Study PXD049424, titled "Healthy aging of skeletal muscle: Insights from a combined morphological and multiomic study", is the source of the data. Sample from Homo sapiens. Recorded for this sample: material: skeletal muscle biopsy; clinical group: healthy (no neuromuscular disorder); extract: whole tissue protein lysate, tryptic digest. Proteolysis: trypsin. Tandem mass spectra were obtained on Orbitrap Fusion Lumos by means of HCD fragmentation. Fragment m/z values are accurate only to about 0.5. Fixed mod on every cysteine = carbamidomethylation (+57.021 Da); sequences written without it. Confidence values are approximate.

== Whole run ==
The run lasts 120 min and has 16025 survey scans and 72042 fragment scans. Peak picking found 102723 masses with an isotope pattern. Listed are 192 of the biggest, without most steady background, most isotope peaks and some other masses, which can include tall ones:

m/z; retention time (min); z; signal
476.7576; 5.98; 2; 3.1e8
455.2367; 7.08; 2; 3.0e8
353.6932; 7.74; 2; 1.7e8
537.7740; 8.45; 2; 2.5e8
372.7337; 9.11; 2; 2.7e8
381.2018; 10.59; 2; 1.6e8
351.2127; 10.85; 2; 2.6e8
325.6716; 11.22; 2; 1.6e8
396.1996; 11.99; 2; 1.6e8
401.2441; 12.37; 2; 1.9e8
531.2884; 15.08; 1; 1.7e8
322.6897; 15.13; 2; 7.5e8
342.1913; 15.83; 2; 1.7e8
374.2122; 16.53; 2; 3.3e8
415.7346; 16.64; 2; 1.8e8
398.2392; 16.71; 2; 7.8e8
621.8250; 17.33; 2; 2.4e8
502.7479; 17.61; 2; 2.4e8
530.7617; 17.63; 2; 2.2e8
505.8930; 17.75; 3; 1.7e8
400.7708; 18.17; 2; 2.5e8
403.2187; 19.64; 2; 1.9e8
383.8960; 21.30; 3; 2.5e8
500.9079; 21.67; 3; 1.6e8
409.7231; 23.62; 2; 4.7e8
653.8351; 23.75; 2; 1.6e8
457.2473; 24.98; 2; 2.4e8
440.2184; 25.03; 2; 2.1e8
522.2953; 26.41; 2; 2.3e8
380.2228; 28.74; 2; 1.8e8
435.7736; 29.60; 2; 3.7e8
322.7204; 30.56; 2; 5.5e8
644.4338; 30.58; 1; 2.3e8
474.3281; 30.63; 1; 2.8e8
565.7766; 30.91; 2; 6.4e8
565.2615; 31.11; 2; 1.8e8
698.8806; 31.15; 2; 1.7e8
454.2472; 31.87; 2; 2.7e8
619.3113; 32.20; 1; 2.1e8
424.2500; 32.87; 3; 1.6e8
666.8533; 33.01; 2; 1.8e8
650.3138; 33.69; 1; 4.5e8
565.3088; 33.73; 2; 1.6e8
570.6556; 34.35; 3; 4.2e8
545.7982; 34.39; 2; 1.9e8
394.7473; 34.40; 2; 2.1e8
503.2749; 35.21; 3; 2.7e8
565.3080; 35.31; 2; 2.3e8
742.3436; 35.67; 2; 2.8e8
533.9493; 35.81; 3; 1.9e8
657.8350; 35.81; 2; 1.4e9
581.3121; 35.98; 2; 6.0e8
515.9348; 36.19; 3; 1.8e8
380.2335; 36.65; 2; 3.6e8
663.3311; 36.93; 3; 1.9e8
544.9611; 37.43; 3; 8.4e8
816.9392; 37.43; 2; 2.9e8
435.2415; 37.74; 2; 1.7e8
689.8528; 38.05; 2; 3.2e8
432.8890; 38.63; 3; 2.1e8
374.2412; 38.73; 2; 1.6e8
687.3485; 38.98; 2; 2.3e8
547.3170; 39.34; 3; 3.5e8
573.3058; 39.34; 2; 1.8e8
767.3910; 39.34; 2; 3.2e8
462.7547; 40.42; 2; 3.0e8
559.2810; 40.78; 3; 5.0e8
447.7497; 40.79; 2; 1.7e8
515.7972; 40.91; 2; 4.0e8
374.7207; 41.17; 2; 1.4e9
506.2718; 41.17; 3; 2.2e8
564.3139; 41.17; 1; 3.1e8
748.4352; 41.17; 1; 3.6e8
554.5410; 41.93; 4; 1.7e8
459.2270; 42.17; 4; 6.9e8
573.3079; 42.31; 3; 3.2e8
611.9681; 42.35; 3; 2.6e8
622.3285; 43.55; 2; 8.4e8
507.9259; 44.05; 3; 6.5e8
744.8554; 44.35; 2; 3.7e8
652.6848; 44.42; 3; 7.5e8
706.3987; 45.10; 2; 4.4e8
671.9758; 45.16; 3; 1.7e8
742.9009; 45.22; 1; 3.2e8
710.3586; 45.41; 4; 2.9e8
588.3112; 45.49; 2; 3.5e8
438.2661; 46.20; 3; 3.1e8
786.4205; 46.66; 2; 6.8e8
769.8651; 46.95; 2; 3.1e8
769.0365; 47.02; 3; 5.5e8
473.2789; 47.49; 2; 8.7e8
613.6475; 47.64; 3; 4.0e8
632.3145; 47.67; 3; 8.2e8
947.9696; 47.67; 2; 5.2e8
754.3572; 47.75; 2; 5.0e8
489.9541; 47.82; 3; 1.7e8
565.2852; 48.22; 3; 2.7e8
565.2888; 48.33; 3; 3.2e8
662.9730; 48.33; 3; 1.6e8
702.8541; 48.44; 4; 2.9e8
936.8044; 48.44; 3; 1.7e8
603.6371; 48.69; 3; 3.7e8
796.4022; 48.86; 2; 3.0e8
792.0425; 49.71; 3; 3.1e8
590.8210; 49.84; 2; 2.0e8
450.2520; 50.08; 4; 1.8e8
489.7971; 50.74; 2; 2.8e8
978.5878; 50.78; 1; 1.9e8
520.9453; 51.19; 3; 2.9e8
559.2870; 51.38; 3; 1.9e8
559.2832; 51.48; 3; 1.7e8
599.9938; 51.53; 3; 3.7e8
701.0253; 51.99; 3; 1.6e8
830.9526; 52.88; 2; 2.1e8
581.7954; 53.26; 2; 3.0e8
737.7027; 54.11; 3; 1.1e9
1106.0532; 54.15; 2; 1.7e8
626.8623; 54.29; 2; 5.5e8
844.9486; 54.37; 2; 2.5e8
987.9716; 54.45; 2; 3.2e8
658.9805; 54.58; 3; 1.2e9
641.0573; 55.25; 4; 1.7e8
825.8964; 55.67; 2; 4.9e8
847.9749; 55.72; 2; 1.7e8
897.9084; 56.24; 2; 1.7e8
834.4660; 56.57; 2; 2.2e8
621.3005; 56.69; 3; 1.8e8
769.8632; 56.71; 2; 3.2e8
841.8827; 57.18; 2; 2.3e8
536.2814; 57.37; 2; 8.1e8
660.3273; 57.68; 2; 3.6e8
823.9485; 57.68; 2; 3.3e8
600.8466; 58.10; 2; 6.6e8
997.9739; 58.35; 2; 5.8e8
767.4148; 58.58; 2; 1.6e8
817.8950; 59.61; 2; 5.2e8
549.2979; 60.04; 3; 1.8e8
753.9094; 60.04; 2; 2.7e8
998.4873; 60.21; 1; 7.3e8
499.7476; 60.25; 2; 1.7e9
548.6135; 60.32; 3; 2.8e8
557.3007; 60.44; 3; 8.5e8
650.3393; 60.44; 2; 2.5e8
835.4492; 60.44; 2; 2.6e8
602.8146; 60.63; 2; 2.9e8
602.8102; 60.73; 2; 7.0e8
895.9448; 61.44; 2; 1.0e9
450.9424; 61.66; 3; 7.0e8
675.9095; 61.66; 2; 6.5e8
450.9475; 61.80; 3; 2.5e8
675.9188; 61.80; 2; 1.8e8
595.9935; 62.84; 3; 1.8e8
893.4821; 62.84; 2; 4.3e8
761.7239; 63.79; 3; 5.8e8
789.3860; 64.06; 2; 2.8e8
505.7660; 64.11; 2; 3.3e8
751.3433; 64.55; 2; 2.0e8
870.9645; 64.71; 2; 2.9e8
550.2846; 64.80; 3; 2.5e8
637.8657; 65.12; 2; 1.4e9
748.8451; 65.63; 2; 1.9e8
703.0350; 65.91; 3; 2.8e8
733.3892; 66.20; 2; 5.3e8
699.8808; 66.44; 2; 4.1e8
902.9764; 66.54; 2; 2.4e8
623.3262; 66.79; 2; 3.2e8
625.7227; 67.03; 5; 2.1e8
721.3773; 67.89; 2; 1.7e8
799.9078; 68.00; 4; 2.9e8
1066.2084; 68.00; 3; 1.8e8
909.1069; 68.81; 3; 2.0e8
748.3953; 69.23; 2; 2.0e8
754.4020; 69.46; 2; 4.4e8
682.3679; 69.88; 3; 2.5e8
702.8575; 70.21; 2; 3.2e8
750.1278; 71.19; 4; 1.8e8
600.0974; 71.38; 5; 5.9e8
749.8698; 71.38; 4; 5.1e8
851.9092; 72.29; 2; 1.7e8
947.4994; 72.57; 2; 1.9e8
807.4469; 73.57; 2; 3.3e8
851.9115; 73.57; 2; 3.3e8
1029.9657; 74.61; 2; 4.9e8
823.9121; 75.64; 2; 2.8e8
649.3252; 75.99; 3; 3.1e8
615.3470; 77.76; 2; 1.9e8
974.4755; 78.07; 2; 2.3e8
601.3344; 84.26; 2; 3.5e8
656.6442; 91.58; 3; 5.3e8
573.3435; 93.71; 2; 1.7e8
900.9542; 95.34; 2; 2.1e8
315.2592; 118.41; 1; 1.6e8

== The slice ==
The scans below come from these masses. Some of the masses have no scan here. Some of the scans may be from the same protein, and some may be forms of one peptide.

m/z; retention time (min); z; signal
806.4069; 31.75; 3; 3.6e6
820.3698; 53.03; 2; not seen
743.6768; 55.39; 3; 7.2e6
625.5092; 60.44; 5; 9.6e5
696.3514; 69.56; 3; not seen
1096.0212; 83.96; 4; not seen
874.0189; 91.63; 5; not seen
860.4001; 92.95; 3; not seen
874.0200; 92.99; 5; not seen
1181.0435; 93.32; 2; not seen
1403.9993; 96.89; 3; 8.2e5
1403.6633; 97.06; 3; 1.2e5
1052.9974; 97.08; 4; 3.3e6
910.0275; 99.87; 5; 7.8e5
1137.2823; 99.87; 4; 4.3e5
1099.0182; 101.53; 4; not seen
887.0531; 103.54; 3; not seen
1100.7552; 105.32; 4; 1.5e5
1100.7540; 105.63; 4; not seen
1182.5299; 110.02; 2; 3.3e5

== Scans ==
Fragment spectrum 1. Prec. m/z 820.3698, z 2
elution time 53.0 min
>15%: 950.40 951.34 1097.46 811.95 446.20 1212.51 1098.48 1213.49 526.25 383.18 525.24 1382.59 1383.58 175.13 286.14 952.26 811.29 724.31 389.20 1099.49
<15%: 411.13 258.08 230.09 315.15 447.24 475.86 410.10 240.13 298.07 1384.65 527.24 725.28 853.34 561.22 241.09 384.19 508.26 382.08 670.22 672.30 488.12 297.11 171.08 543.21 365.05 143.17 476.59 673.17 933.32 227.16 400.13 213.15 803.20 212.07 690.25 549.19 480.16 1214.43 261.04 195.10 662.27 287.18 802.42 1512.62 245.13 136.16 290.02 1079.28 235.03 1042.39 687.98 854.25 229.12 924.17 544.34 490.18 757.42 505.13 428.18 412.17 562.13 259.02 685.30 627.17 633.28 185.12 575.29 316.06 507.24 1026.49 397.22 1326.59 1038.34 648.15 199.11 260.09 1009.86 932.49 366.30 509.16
Proposed peptide: QEGLDFPEYDGVDR (prob. 99%)
Protein: Calsequestrin-1 (CASQ1, P31415)
Fragment ions: Y immonium = 136.16, y1+ = 175.13, a2+ = 230.09, b2-H2O+ = 240.13, b2+ = 258.08, y2+ = 290.02, b3-H2O+ = 297.11, b3-NH3+ = 298.07, b3+ = 315.15, y3+ = 389.20, a4+ = 400.13, b4-H2O+ = 410.10, b4-NH3+ = 411.13, b4-NH3+ isotope = 412.17, y4+ = 446.20, y4+ isotope = 447.24, y8++ = 475.86, b5-H2O+ = 525.24, b5-NH3+ = 526.25, b5-NH3+ isotope = 527.24, y9++ = 549.19, y5+ = 561.22, y5+ isotope = 562.13, a6+ = 662.27, b6-H2O+ = 672.30, b6+ = 690.25, y6+ = 724.31, y6+ isotope = 725.28, parent-H2O++ = 811.29, y7+ = 853.34, y7+ isotope = 854.25, y8-H2O+ = 932.49, y8-NH3+ = 933.32, y8+ = 950.40, y8+ isotope = 951.34, y9+ = 1097.46, y9+ isotope = 1098.48, y10+ = 1212.51, y10+ isotope = 1213.49, y12+ = 1382.59, y12+ isotope = 1383.58

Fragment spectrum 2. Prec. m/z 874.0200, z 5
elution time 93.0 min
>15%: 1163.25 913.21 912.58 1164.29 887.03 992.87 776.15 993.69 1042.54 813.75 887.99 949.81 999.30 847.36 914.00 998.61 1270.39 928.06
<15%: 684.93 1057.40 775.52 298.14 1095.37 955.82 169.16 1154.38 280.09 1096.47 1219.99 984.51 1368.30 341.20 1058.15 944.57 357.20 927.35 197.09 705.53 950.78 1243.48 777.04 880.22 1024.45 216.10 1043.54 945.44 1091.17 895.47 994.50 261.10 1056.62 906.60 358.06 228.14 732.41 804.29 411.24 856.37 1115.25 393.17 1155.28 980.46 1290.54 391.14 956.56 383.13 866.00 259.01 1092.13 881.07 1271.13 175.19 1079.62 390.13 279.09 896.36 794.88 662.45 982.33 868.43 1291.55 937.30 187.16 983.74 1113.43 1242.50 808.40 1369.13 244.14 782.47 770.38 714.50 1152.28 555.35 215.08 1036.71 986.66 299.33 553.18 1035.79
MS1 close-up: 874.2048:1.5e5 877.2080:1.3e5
Proposed peptide: LNEIDFYEAFMEEPVTIPDKPN[Deamidated]SEEEIVNFVEEHRR (prob. 85%); alternatively LNEIDFYEAFMEEPVTIPDKPNSEEEIVN[Deamidated]FVEEHRR (prob. 5%)
The doubt is over which residue is modified.
Protein: Calsequestrin-1 (CASQ1, P31415)
Fragment ions for the first candidate: y1+ = 175.19, b2+ = 228.14, b3+ = 357.20, b6+ = 732.41, y19+++ = 776.15, y6-NH3+ = 808.40, y20+++ = 813.75, y21+++ = 847.36, y22+++ = 880.22, y14++ = 887.03, b7+ = 895.47, b7+ isotope = 896.36, y23+++ = 912.58, y15++ = 944.57, y24+++ = 955.82, y16++ or y25-H2O+++ = 992.87, y25+++ = 998.61, b8+ = 1024.45, y26+++ = 1042.54, b9+ = 1095.37, b9+ isotope = 1096.47, y19++ = 1163.25, y20++ = 1219.99, b10+ = 1242.50, y21++ = 1270.39, y23++ = 1368.30

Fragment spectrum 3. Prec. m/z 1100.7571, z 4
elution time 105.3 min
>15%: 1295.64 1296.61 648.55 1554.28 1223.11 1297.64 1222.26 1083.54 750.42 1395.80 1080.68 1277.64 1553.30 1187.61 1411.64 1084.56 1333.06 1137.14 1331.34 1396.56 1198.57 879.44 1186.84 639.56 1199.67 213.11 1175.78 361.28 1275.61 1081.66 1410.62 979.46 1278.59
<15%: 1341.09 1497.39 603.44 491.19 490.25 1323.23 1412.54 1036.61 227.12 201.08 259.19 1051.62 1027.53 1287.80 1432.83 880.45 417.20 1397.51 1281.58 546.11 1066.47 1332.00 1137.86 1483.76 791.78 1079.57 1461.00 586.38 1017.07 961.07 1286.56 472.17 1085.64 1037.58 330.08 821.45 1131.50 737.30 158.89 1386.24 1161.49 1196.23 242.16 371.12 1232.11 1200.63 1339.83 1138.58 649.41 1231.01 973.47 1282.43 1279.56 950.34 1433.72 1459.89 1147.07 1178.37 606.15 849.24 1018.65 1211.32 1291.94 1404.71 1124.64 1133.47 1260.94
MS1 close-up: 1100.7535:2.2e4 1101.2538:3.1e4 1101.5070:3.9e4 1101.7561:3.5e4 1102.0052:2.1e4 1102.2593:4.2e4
Proposed peptide: LKPESMYETWEDDMD[Dehydrated]GIHIVAFAEEADPDGFEFLETLK (prob. 30%); alternatively LKPESMYETWEDD[Dehydrated]MDGIHIVAFAEEADPDGFEFLETLK (prob. 25%); alternatively LKPESMYETWED[Dehydrated]DMDGIHIVAFAEEADPDGFEFLETLK (prob. 20%); alternatively LKPESMYETWE[Dehydrated]DDMDGIHIVAFAEEADPDGFEFLETLK (prob. 10%)
The doubt is over which residue is modified.
Protein: Calsequestrin-1 (CASQ1, P31415)
Fragment ions for the first candidate: b2+ = 242.16, y3+ = 361.28, y4+ = 490.25, y5+ = 603.44, y11++ = 648.55, y6+ = 750.42, y7+ = 879.44, y7+ isotope = 880.45, a8+ = 950.34, y17++ = 979.46, b9+ = 1079.57, b18++ = 1080.68, y9+ = 1083.54, y9+ isotope = 1084.56, b19++ = 1137.14, b20++ = 1186.84, y10+ = 1198.57, y10+ isotope = 1199.67, b21++ = 1222.26, y11-H2O+ = 1277.64, b22-H2O++ = 1286.56, y11+ = 1295.64, y11+ isotope = 1296.61, y24++ = 1323.23, b23++ = 1331.34, b24++ = 1395.80, y12+ = 1410.62, b27++ = 1553.30

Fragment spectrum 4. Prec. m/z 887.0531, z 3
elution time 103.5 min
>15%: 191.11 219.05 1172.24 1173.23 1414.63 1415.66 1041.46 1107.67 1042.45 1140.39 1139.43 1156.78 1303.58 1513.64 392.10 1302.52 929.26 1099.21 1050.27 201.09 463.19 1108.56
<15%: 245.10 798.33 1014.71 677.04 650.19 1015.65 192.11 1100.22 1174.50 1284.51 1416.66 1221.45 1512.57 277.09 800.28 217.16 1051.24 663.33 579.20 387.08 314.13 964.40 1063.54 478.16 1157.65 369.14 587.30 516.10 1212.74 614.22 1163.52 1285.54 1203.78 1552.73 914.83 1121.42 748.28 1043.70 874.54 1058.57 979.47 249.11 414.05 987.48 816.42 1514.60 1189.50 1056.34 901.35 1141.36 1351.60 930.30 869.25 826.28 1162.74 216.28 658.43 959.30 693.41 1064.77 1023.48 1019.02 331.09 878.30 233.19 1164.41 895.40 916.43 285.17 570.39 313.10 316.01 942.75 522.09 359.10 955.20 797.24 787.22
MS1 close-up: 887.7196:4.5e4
Proposed peptide: AFEDAAEEFHPYIPFFATFDS[Phospho]K (prob. 95%)
Protein: Calsequestrin-1 (CASQ1, P31415)
Fragment ions: a2+ = 191.11, b2-H2O+ = 201.09, y2-H3PO4+ = 216.28, b2+ = 219.05, y2+ = 314.13, y3-H3PO4+ = 331.09, b4+ = 463.19, y4-H3PO4+ = 478.16, y9++ = 570.39, y5-H3PO4+ = 579.20, b6-H2O+ = 587.30, y6+ = 748.28, y7-H3PO4+ = 797.24, y13-H2O++ = 816.42, y7-NH3+ = 878.30, y7+ = 895.40, y17-H3PO4++ = 1014.71, y16-H2O++ = 1019.02, y9-H3PO4+ = 1041.46, y17++ = 1063.54, y18++ = 1099.21, y19-H3PO4++ = 1107.67, y9+ = 1139.43, y19++ = 1156.78, y20-H3PO4++ = 1172.24, y20++ = 1221.45, y12+ = 1512.57

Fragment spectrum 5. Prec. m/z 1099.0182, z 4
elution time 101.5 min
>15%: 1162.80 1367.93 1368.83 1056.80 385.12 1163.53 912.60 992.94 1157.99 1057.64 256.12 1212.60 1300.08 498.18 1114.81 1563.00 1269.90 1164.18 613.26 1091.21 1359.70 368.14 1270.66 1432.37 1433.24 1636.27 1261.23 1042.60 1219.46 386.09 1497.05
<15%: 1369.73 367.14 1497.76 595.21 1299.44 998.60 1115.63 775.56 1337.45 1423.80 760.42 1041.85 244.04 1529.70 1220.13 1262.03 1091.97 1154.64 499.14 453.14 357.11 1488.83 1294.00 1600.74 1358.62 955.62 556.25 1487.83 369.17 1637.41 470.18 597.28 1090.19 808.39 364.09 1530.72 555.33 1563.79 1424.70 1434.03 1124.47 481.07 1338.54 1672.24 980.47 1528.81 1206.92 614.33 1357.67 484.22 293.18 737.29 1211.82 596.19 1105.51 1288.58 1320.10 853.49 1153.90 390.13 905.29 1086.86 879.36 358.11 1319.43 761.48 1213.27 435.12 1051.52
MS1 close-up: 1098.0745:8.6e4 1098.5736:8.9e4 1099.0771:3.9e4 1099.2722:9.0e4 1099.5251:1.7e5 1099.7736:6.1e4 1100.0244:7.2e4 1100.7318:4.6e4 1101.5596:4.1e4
Compared with scan 2, this peptide measures about 26.98 Da heavier. Shared peaks include that scan's y19++, y21++, y23++ and y23+++.
Proposed peptide: [Formyl]-LNEIDFYEAFMEEPVTIPDKPNSEEEIVNFVEEHRR (prob. 75%)
Protein: Calsequestrin-1 (CASQ1, P31415), if the peptide is right
Fragment ions: b2+ = 256.12, a3+ = 357.11, b3-H2O+ = 367.14, b3-NH3+ = 368.14, b3-NH3+ isotope = 369.17, b3+ = 385.12, b3+ isotope = 386.09, b4+ = 498.18, b4+ isotope = 499.14, b5-H2O+ = 595.21, y4+ = 597.28, b5+ = 613.26, b5+ isotope = 614.33, b6+ = 760.42, b6+ isotope = 761.48, y19+++ = 775.56, y6-NH3+ = 808.39, b7-H2O+ = 905.29, y23+++ = 912.60, y16++ = 992.94, y26+++ = 1041.85, y17++ = 1056.80, y27+++ = 1091.21, y28+++ = 1114.81, y19++ = 1162.80, y20++ = 1219.46, y21++ = 1269.90, y32+++ = 1299.44, y23-H2O++ = 1358.62, y23++ = 1367.93, y24++ = 1432.37, y25++ = 1497.05, y27++ = 1636.27

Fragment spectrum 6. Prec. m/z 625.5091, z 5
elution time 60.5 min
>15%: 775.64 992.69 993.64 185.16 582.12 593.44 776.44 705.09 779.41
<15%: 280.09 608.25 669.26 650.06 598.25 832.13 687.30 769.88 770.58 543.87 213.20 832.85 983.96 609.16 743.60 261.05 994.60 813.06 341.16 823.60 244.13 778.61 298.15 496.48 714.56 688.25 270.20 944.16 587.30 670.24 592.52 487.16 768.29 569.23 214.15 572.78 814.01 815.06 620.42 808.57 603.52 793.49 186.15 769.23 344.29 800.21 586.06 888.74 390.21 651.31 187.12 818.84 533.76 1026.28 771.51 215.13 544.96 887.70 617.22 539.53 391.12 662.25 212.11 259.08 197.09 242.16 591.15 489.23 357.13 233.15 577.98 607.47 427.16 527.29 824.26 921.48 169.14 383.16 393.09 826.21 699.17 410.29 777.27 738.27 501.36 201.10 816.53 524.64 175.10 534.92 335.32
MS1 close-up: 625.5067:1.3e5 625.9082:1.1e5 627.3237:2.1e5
Proposed peptide: MEEPVTIPDKPNSEEEIVNFVEEHRR (prob. 99%)
Protein: Calsequestrin-1 (CASQ1, P31415)
Fragment ions: y1+ = 175.10, a2+ = 233.15, b2+ = 261.05, b3+ = 390.21, b4+ = 487.16, y8++ = 543.87, y9++ = 593.44, y10++ = 650.06, b6-H2O+ = 669.26, b6-H2O+ isotope = 670.24, b6+ = 687.30, b6+ isotope = 688.25, y17+++ = 705.09, y19+++ or b14-H2O++ = 775.64, y16++ = 992.69

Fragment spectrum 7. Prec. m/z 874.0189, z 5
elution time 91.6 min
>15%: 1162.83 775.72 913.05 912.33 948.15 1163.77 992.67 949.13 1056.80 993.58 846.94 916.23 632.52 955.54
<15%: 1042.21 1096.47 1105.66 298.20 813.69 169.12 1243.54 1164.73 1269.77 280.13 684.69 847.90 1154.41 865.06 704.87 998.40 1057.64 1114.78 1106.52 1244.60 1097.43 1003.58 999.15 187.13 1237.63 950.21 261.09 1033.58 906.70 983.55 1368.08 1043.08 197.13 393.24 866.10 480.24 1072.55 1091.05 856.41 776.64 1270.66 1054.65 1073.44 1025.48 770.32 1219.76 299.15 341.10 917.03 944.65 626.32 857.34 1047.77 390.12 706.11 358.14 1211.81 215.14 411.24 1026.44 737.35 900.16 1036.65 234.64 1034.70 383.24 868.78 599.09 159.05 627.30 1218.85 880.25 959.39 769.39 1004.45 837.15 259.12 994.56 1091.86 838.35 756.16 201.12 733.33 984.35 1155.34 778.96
Same precursor as scan 2. A modification may sit on another residue here, which would move the fragments between the two sites. Recurring here: that scan's y19++, y19+++, y21+++, y23++, y23+++, y25+++ and y26+++.
Proposed peptide: LN[Deamidated]EIDFYEAFMEEPVTIPDKPNSEEEIVNFVEEHRR (prob. 85%)
Protein: Calsequestrin-1 (CASQ1, P31415)
Fragment ions: a2+ = 201.12, b3-NH3+ = 341.10, b3+ = 358.14, b6+ = 733.33, y19+++ = 775.72, y21+++ = 846.94, y23+++ = 912.33, y7-NH3+ or y24+++ = 955.54, y16++ = 992.67, y25+++ = 998.40, b8+ = 1025.48, y26+++ = 1042.21, y17++ = 1056.80, b9+ = 1096.47, b9+ isotope = 1097.43, y19++ = 1162.83, b10+ = 1243.54, b10+ isotope = 1244.60, y21++ = 1269.77, y23++ = 1368.08

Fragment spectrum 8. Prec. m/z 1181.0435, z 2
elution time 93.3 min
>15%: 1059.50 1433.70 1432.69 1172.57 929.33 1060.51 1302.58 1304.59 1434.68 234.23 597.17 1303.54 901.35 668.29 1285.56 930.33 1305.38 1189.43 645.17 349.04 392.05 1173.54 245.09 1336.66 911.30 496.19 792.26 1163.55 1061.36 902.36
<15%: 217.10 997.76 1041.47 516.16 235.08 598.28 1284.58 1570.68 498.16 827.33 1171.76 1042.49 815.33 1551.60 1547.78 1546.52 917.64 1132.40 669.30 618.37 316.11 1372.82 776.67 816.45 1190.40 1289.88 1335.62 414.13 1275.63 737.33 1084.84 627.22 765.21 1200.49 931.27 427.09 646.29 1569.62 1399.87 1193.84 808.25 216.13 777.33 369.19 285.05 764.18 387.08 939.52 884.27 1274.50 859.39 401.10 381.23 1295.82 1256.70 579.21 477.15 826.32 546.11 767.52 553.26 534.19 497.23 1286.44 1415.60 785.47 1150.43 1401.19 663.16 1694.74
Proposed peptide: EDAAEEFHPYIPFFATFDSK (prob. 99%)
Protein: Calsequestrin-1 (CASQ1, P31415)
Fragment ions: y2-H2O+ = 216.13, a2+ or y2-NH3+ = 217.10, y2+ = 234.23, b2+ = 245.09, b3+ = 316.11, y3+ = 349.04, b4-H2O+ = 369.19, b4+ = 387.08, y4+ = 496.19, y4+ isotope = 497.23, b5-H2O+ = 498.16, b5+ = 516.16, y5-H2O+ = 579.21, y5+ = 597.17, y5+ isotope = 598.28, b6-H2O+ = 627.22, b6+ = 645.17, b6+ isotope = 646.29, y6+ = 668.29, y6+ isotope = 669.30, a7+ = 764.18, y13++ = 785.47, b7+ = 792.26, y7+ = 815.33, y14++ = 859.39, a8+ = 901.35, b8-H2O+ = 911.30, b8+ = 929.33, b8+ isotope = 930.33, y9-H2O+ = 1041.47, y9+ = 1059.50, y9+ isotope = 1060.51, y10+ = 1172.57, y10+ isotope = 1173.54, b10+ = 1189.43, b10+ isotope = 1190.40, a11+ = 1274.50, b11-H2O+ = 1284.58, b11+ = 1302.58, b11+ isotope = 1303.54, y11+ = 1335.62, y12-NH3+ = 1415.60, y12+ = 1432.69, y12+ isotope = 1433.70, b13+ = 1546.52, y13+ = 1569.62

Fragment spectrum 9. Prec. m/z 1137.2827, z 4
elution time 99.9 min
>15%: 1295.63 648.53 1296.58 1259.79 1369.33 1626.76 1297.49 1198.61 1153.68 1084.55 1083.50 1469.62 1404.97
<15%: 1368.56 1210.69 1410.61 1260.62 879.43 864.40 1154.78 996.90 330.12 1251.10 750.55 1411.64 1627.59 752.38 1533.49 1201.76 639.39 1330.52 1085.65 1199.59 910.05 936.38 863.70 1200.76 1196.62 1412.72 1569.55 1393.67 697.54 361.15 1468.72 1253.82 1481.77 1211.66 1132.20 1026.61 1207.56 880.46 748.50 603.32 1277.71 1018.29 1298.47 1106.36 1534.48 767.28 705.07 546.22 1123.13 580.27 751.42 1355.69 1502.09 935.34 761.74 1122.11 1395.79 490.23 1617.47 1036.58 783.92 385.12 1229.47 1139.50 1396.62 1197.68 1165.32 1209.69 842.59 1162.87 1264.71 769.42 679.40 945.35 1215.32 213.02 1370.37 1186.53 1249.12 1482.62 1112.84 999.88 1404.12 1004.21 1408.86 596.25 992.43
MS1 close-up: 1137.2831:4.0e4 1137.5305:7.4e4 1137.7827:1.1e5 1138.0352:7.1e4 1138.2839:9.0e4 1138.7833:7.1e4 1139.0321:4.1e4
Proposed peptide: KLKPESMYETWEDDMDGIHIVAFAEEADPDGFEFLETLK (prob. 99%)
Protein: Calsequestrin-1 (CASQ1, P31415)
Fragment ions: y3+ = 361.15, y4+ = 490.23, y5+ = 603.32, y11++ = 648.53, y6+ = 750.55, y6+ isotope = 751.42, y7+ = 879.43, y7+ isotope = 880.46, b16++ = 999.88, y8+ = 1026.61, y9+ = 1083.50, b28+++ = 1084.55, b19++ = 1153.68, y10+ = 1198.61, y10+ isotope = 1199.59, b10+ = 1207.56, b21++ = 1259.79, y11-H2O+ = 1277.71, y11+ = 1295.63, y11+ isotope = 1296.58, b23++ = 1368.56, b24++ = 1404.12, y12+ = 1410.61, y12+ isotope = 1411.64, b25++ = 1468.72, y13+ = 1481.77, y13+ isotope = 1482.62, b26++ = 1533.49

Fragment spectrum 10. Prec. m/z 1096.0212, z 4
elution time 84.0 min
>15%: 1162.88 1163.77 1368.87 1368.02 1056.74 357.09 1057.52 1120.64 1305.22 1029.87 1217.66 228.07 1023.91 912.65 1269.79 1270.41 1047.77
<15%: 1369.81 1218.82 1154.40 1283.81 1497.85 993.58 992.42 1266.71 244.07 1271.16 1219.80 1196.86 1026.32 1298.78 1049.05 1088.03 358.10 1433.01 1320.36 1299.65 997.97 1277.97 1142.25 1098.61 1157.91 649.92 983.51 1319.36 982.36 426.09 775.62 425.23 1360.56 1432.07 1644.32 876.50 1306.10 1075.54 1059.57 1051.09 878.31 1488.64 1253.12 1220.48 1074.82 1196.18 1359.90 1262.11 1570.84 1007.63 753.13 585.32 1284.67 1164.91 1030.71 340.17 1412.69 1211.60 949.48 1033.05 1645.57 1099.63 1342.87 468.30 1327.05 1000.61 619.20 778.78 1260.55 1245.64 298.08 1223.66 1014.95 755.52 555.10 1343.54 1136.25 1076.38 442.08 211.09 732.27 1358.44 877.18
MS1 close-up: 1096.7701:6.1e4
Relative to scan 2, this peptide measures about 14.99 Da heavier. The peaks in common include that scan's b2+, b3+, b6+, y19++ and y23++.
Proposed peptide: LNEIDFYEAFM[Oxidation]EEPVTIPDKPNSEEEIVNFVEEHRR (prob. 90%)
Protein: Calsequestrin-1 (CASQ1, P31415)
Fragment ions: b2-NH3+ = 211.09, b2+ = 228.07, b3-NH3+ = 340.17, b3+ = 357.09, b3+ isotope = 358.10, y3+ = 468.30, b5+ = 585.32, y10++ = 649.92, b6+ = 732.27, y16++ or y25-H2O+++ = 992.42, y17++ = 1056.74, y19++ = 1162.88, y21++ = 1269.79, y10+ = 1298.78, y10+ isotope = 1299.65, b22++ = 1305.22, y22++ = 1319.36, y23++ = 1368.02

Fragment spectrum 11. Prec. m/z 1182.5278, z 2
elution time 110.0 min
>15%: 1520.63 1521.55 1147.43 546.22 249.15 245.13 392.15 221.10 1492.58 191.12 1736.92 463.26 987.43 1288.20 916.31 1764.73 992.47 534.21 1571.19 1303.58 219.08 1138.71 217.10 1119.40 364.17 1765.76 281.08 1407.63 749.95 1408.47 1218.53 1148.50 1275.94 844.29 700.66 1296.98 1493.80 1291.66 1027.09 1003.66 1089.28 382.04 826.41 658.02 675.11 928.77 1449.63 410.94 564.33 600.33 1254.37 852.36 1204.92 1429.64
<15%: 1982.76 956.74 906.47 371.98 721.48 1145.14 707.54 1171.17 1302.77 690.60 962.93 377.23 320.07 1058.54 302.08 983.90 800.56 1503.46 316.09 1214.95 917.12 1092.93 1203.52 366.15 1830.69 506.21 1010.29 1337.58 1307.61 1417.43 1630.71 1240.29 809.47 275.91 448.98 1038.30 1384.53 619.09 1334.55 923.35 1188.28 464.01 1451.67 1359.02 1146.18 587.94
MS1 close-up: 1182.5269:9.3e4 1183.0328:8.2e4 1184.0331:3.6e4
Relative to scan 4, the neutral mass is about 295.10 Da lighter. Shared peaks include that scan's b2+ and b4+. Moved by the same mass: scan 4's y7+ to 600.33 (y5+ here), y9+ to 844.29 (y7+ here).
Proposed peptide: AFEDAAEEFHPYIPFFATFD (prob. 99%)
Protein: Calsequestrin-1 (CASQ1, P31415)
Fragment ions: a2+ = 191.12, b2+ = 219.08, y2+ = 281.08, a3+ = 320.07, y3-H2O+ = 364.17, y3+ = 382.04, b4+ = 463.26, a5+ = 506.21, b5+ = 534.21, y5+ = 600.33, b14++ = 809.47, y7+ = 844.29, b9-H2O+ = 992.47, b9+ = 1010.29, a10+ = 1119.40, b10+ = 1147.43, b10+ isotope = 1148.50, b12+ = 1407.63, b12+ isotope = 1408.47, b13+ = 1520.63, b13+ isotope = 1521.55, y13+ = 1630.71, b15+ = 1764.73, b15+ isotope = 1765.76, y15+ = 1830.69, b17+ = 1982.76

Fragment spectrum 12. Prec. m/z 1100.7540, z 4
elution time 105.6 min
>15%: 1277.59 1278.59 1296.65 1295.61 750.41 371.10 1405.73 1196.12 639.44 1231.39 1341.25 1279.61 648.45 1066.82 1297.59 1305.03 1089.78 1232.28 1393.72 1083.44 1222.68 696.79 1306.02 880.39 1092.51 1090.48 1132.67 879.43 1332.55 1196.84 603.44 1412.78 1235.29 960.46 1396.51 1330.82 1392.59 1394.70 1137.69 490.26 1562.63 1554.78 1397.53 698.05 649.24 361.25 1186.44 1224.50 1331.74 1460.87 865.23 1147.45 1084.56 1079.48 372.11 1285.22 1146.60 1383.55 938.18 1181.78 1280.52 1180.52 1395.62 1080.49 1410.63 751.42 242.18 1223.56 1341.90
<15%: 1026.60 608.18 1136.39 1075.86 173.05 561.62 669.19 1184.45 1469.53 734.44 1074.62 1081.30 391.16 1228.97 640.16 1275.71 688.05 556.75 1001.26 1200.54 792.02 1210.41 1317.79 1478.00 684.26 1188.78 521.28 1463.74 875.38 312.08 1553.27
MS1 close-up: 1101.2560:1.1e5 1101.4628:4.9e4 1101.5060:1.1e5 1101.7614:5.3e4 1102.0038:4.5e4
Proposed peptide: LKPESMYETWEDD[Dehydrated]MDGIHIVAFAEEADPDGFEFLETLK (prob. 10%); alternatively LKPESMYETWED[Dehydrated]DMDGIHIVAFAEEADPDGFEFLETLK (prob. 10%); alternatively LKPESMYETWEDDMD[Dehydrated]GIHIVAFAEEADPDGFEFLETLK (prob. 5%)
The doubt is over which residue is modified.
Protein: Calsequestrin-1 (CASQ1, P31415), if the peptide is right
Fragment ions for the first candidate: b2+ = 242.18, y3+ = 361.25, y4+ = 490.26, y5+ = 603.44, y11++ = 648.45, b11++ = 698.05, y6+ = 750.41, y6+ isotope = 751.42, y7+ = 879.43, b8-H2O+ = 960.46, y8+ = 1026.60, b9+ = 1079.48, y9+ = 1083.44, y9+ isotope = 1084.56, y10-H2O+ or y21-H2O++ = 1180.52, b20++ = 1186.44, y11+ = 1295.61, y24++ = 1332.55, y12-H2O+ = 1392.59, y12+ = 1410.63, y13-H2O+ = 1463.74, b27++ = 1553.27

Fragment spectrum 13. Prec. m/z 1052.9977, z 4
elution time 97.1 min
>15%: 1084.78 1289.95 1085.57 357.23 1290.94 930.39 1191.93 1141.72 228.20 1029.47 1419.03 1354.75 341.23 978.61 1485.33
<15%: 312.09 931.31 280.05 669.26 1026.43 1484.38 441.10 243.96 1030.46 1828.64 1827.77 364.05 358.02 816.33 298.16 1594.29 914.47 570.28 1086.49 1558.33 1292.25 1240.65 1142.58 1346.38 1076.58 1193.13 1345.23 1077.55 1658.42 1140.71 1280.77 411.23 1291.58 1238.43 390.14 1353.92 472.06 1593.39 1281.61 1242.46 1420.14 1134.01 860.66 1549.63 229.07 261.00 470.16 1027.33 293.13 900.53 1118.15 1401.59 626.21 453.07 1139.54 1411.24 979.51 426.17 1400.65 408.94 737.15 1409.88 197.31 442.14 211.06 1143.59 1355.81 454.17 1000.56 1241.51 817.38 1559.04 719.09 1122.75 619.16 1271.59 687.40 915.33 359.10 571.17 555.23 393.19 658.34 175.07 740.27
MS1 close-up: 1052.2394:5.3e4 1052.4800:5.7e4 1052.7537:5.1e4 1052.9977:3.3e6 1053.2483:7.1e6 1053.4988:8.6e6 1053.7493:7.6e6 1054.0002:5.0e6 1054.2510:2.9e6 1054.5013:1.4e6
Against scan 7, this peptide measures about 157.10 Da lighter. Moved by the same mass, divided by the ion's charge: that scan's y17++ to 978.61 (y16++ here), y19++ to 1084.78 (y18++ here), y23++ to 1289.95 (y22++ here).
Proposed peptide: LNEIDFYEAFMEEPVTIPDKPNSEEEIVNFVEEHR (prob. 99%)
Protein: Calsequestrin-1 (CASQ1, P31415)
Fragment ions: y1+ = 175.07, b2-NH3+ = 211.06, b2+ = 228.20, y2+ = 312.09, b3+ = 357.23, y3+ = 441.10, b4+ = 470.16, y4+ = 570.28, y4+ isotope = 571.17, y5+ = 669.26, y6+ = 816.33, y6+ isotope = 817.38, y15++ or b15++ = 914.47, y7+ = 930.39, y7+ isotope = 931.31, y16++ = 978.61, y8+ = 1029.47, y8+ isotope = 1030.46, y18++ = 1084.78, y9+ = 1142.58, y9+ isotope = 1143.59, y20++ or b20++ = 1191.93, b10+ = 1242.46, y10+ = 1271.59, y22++ = 1289.95, y11+ = 1400.65, y11+ isotope = 1401.59, y24++ = 1419.03, y25++ = 1484.38, y27++ = 1593.39, y15+ or b15+ = 1827.77

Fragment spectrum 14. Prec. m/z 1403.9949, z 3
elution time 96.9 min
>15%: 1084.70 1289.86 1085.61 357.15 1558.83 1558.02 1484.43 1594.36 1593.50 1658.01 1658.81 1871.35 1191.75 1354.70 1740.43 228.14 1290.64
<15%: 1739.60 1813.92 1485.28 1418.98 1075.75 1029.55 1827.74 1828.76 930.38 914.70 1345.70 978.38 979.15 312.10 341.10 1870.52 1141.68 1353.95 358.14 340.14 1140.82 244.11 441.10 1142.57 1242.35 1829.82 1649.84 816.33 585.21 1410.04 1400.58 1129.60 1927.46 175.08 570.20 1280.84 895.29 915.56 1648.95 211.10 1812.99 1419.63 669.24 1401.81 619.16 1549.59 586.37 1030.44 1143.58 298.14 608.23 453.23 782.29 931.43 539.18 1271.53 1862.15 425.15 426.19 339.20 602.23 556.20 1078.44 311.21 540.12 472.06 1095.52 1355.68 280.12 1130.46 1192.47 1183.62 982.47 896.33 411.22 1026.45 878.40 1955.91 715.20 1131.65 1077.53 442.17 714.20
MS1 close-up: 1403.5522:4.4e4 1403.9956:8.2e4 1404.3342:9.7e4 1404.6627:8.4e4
Proposed peptide: LNEIDFYEAFMEEPVTIPDKPNSEEEIVNFVEEHR as its M+1 isotope (prob. 85%)
Protein: Calsequestrin-1 (CASQ1, P31415)
Fragment ions: y1+ = 175.08, b2-NH3+ = 211.10, b2+ = 228.14, y2+ = 312.10, b3-H2O+ = 339.20, b3-NH3+ = 340.14, b3+ = 357.15, b3+ isotope = 358.14, y3+ = 441.10, b4-NH3+ = 453.23, y4+ = 570.20, b5+ = 585.21, y5+ = 669.24, y6+ = 816.33, b7-NH3+ = 878.40, b7+ = 895.29, b7+ isotope = 896.33, y15++ or b15++ = 914.70, y7+ = 930.38, y7+ isotope = 931.43, y16++ = 978.38, y8+ = 1029.55, y8+ isotope = 1030.44, b9-H2O+ = 1077.53, b9-NH3+ = 1078.44, y18++ = 1084.70, b9+ = 1095.52, y20++ or b20++ = 1191.75, y10+ = 1271.53, y22++ = 1289.86, y23++ = 1353.95, y11+ = 1400.58, y24++ = 1418.98, y25++ = 1484.43, y26++ = 1558.02, y27++ = 1593.50, y28++ = 1658.01, y29++ = 1739.60, y30++ = 1812.99, b15+ or y15+ = 1827.74, y31++ = 1870.52, y16+ = 1955.91

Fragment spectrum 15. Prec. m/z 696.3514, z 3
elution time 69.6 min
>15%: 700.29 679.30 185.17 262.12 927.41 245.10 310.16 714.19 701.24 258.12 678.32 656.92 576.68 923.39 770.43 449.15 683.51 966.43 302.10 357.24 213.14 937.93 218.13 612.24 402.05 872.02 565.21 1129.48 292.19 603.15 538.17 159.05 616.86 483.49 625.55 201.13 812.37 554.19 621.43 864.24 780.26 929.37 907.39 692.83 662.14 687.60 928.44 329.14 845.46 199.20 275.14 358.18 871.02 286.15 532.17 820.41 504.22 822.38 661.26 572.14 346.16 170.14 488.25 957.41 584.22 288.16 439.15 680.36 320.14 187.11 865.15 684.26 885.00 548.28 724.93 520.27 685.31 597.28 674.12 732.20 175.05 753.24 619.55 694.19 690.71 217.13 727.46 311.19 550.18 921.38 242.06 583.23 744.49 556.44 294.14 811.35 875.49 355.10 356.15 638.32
Proposed peptide: K[Formyl]YEVLALLYHEPPEDDK (prob. 85%)
Protein: Calsequestrin-1 (CASQ1, P31415)
Fragment ions: y2+ = 262.12, a2+ = 292.19, b2-H2O+ or y5++ = 302.10, b2+ = 320.14, b3+ = 449.15, b4+ = 548.28, y5+ = 603.15, b5+ = 661.26, y11++ = 678.32, y6+ = 700.29, y6+ isotope = 701.24, y12++ = 714.19, y13++ = 770.43, b7+ = 845.46, y8+ = 966.43, y9+ = 1129.48

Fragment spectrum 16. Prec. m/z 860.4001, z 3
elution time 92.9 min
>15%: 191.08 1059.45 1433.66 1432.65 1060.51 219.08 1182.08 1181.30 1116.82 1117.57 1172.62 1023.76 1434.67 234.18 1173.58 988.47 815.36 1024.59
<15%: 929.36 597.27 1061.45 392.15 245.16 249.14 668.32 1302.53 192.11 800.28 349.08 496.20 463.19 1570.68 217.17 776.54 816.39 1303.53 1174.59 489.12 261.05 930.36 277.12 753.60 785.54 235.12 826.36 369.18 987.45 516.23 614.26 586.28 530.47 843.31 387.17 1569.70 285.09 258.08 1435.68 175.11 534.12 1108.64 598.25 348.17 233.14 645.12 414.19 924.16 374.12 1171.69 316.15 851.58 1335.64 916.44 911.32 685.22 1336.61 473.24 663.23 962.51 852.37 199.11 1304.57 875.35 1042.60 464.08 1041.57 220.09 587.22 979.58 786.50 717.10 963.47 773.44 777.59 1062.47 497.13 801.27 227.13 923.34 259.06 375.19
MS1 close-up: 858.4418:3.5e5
Against scan 4, the neutral mass is about 79.96 Da lighter. The peaks in common include scan 4's b2+ and b4+. Moved by the same mass: scan 4's y2+ to 234.18, y6+ to 668.32, y7+ to 815.36, y9+ to 1059.45, y12+ to 1432.65.
Proposed peptide: AFEDAAEEFHPYIPFFATFDSK (prob. 99%)
Protein: Calsequestrin-1 (CASQ1, P31415)
Fragment ions: a2+ = 191.08, y2-NH3+ = 217.17, b2+ = 219.08, y2+ = 234.18, b3+ = 348.17, y3+ = 349.08, b4+ = 463.19, y4+ = 496.20, y4+ isotope = 497.13, b5-H2O+ = 516.23, b5+ = 534.12, y5+ = 597.27, y5+ isotope = 598.25, y6+ = 668.32, y13-H2O++ = 776.54, y13++ = 785.54, b14-H2O++ = 800.28, y7+ = 815.36, y7+ isotope = 816.39, y15++ = 923.34, y8+ = 962.51, y17++ = 1023.76, y9-H2O+ = 1041.57, y9+ = 1059.45, y9+ isotope = 1060.51, y19++ = 1116.82, y10+ = 1172.62, y20++ = 1181.30, y11+ = 1335.64, y11+ isotope = 1336.61, y12+ = 1432.65, y12+ isotope = 1433.66, y13+ = 1569.70

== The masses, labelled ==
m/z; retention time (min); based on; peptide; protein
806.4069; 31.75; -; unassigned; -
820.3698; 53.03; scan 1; QEGLDFPEYDGVDR; CASQ1
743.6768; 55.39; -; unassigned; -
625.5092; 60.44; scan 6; MEEPVTIPDKPNSEEEIVNFVEEHRR; CASQ1
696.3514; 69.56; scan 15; K[Formyl]YEVLALLYHEPPEDDK; CASQ1
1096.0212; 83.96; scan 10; LNEIDFYEAFM[Oxidation]EEPVTIPDKPNSEEEIVNFVEEHRR; CASQ1
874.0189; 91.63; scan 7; LN[Deamidated]EIDFYEAFMEEPVTIPDKPNSEEEIVNFVEEHRR; CASQ1
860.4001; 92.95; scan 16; AFEDAAEEFHPYIPFFATFDSK; CASQ1
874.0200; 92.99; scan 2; LNEIDFYEAFMEEPVTIPDKPN[Deamidated]SEEEIVNFVEEHRR (site uncertain); CASQ1
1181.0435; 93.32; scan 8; EDAAEEFHPYIPFFATFDSK; CASQ1
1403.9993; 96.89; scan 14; LNEIDFYEAFMEEPVTIPDKPNSEEEIVNFVEEHR as its M+1 isotope; CASQ1
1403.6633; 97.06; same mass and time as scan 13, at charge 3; LNEIDFYEAFMEEPVTIPDKPNSEEEIVNFVEEHR; CASQ1
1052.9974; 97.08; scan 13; LNEIDFYEAFMEEPVTIPDKPNSEEEIVNFVEEHR; CASQ1
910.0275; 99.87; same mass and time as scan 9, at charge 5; KLKPESMYETWEDDMDGIHIVAFAEEADPDGFEFLETLK; CASQ1
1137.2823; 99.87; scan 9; KLKPESMYETWEDDMDGIHIVAFAEEADPDGFEFLETLK; CASQ1
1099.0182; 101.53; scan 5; [Formyl]-LNEIDFYEAFMEEPVTIPDKPNSEEEIVNFVEEHRR (uncertain); CASQ1, if the peptide is right
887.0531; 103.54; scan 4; AFEDAAEEFHPYIPFFATFDS[Phospho]K; CASQ1
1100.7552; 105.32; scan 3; LKPESMYETWEDDMD[Dehydrated]GIHIVAFAEEADPDGFEFLETLK (site uncertain); CASQ1
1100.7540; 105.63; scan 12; LKPESMYETWEDD[Dehydrated]MDGIHIVAFAEEADPDGFEFLETLK (only a guess); CASQ1, if the peptide is right
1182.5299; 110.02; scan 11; AFEDAAEEFHPYIPFFATFD; CASQ1

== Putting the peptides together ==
- Scans 1, 2, 3, 4, 6, 7, 8, 9, 10, 11, 13, 14, 15 and 16: 10 peptides of Calsequestrin-1 (CASQ1, P31415). These scans cover residues 35-48, 63-79, 196-217, 226-261 and 266-304 of its 396 residues. Scans 5 and 12 may belong here too.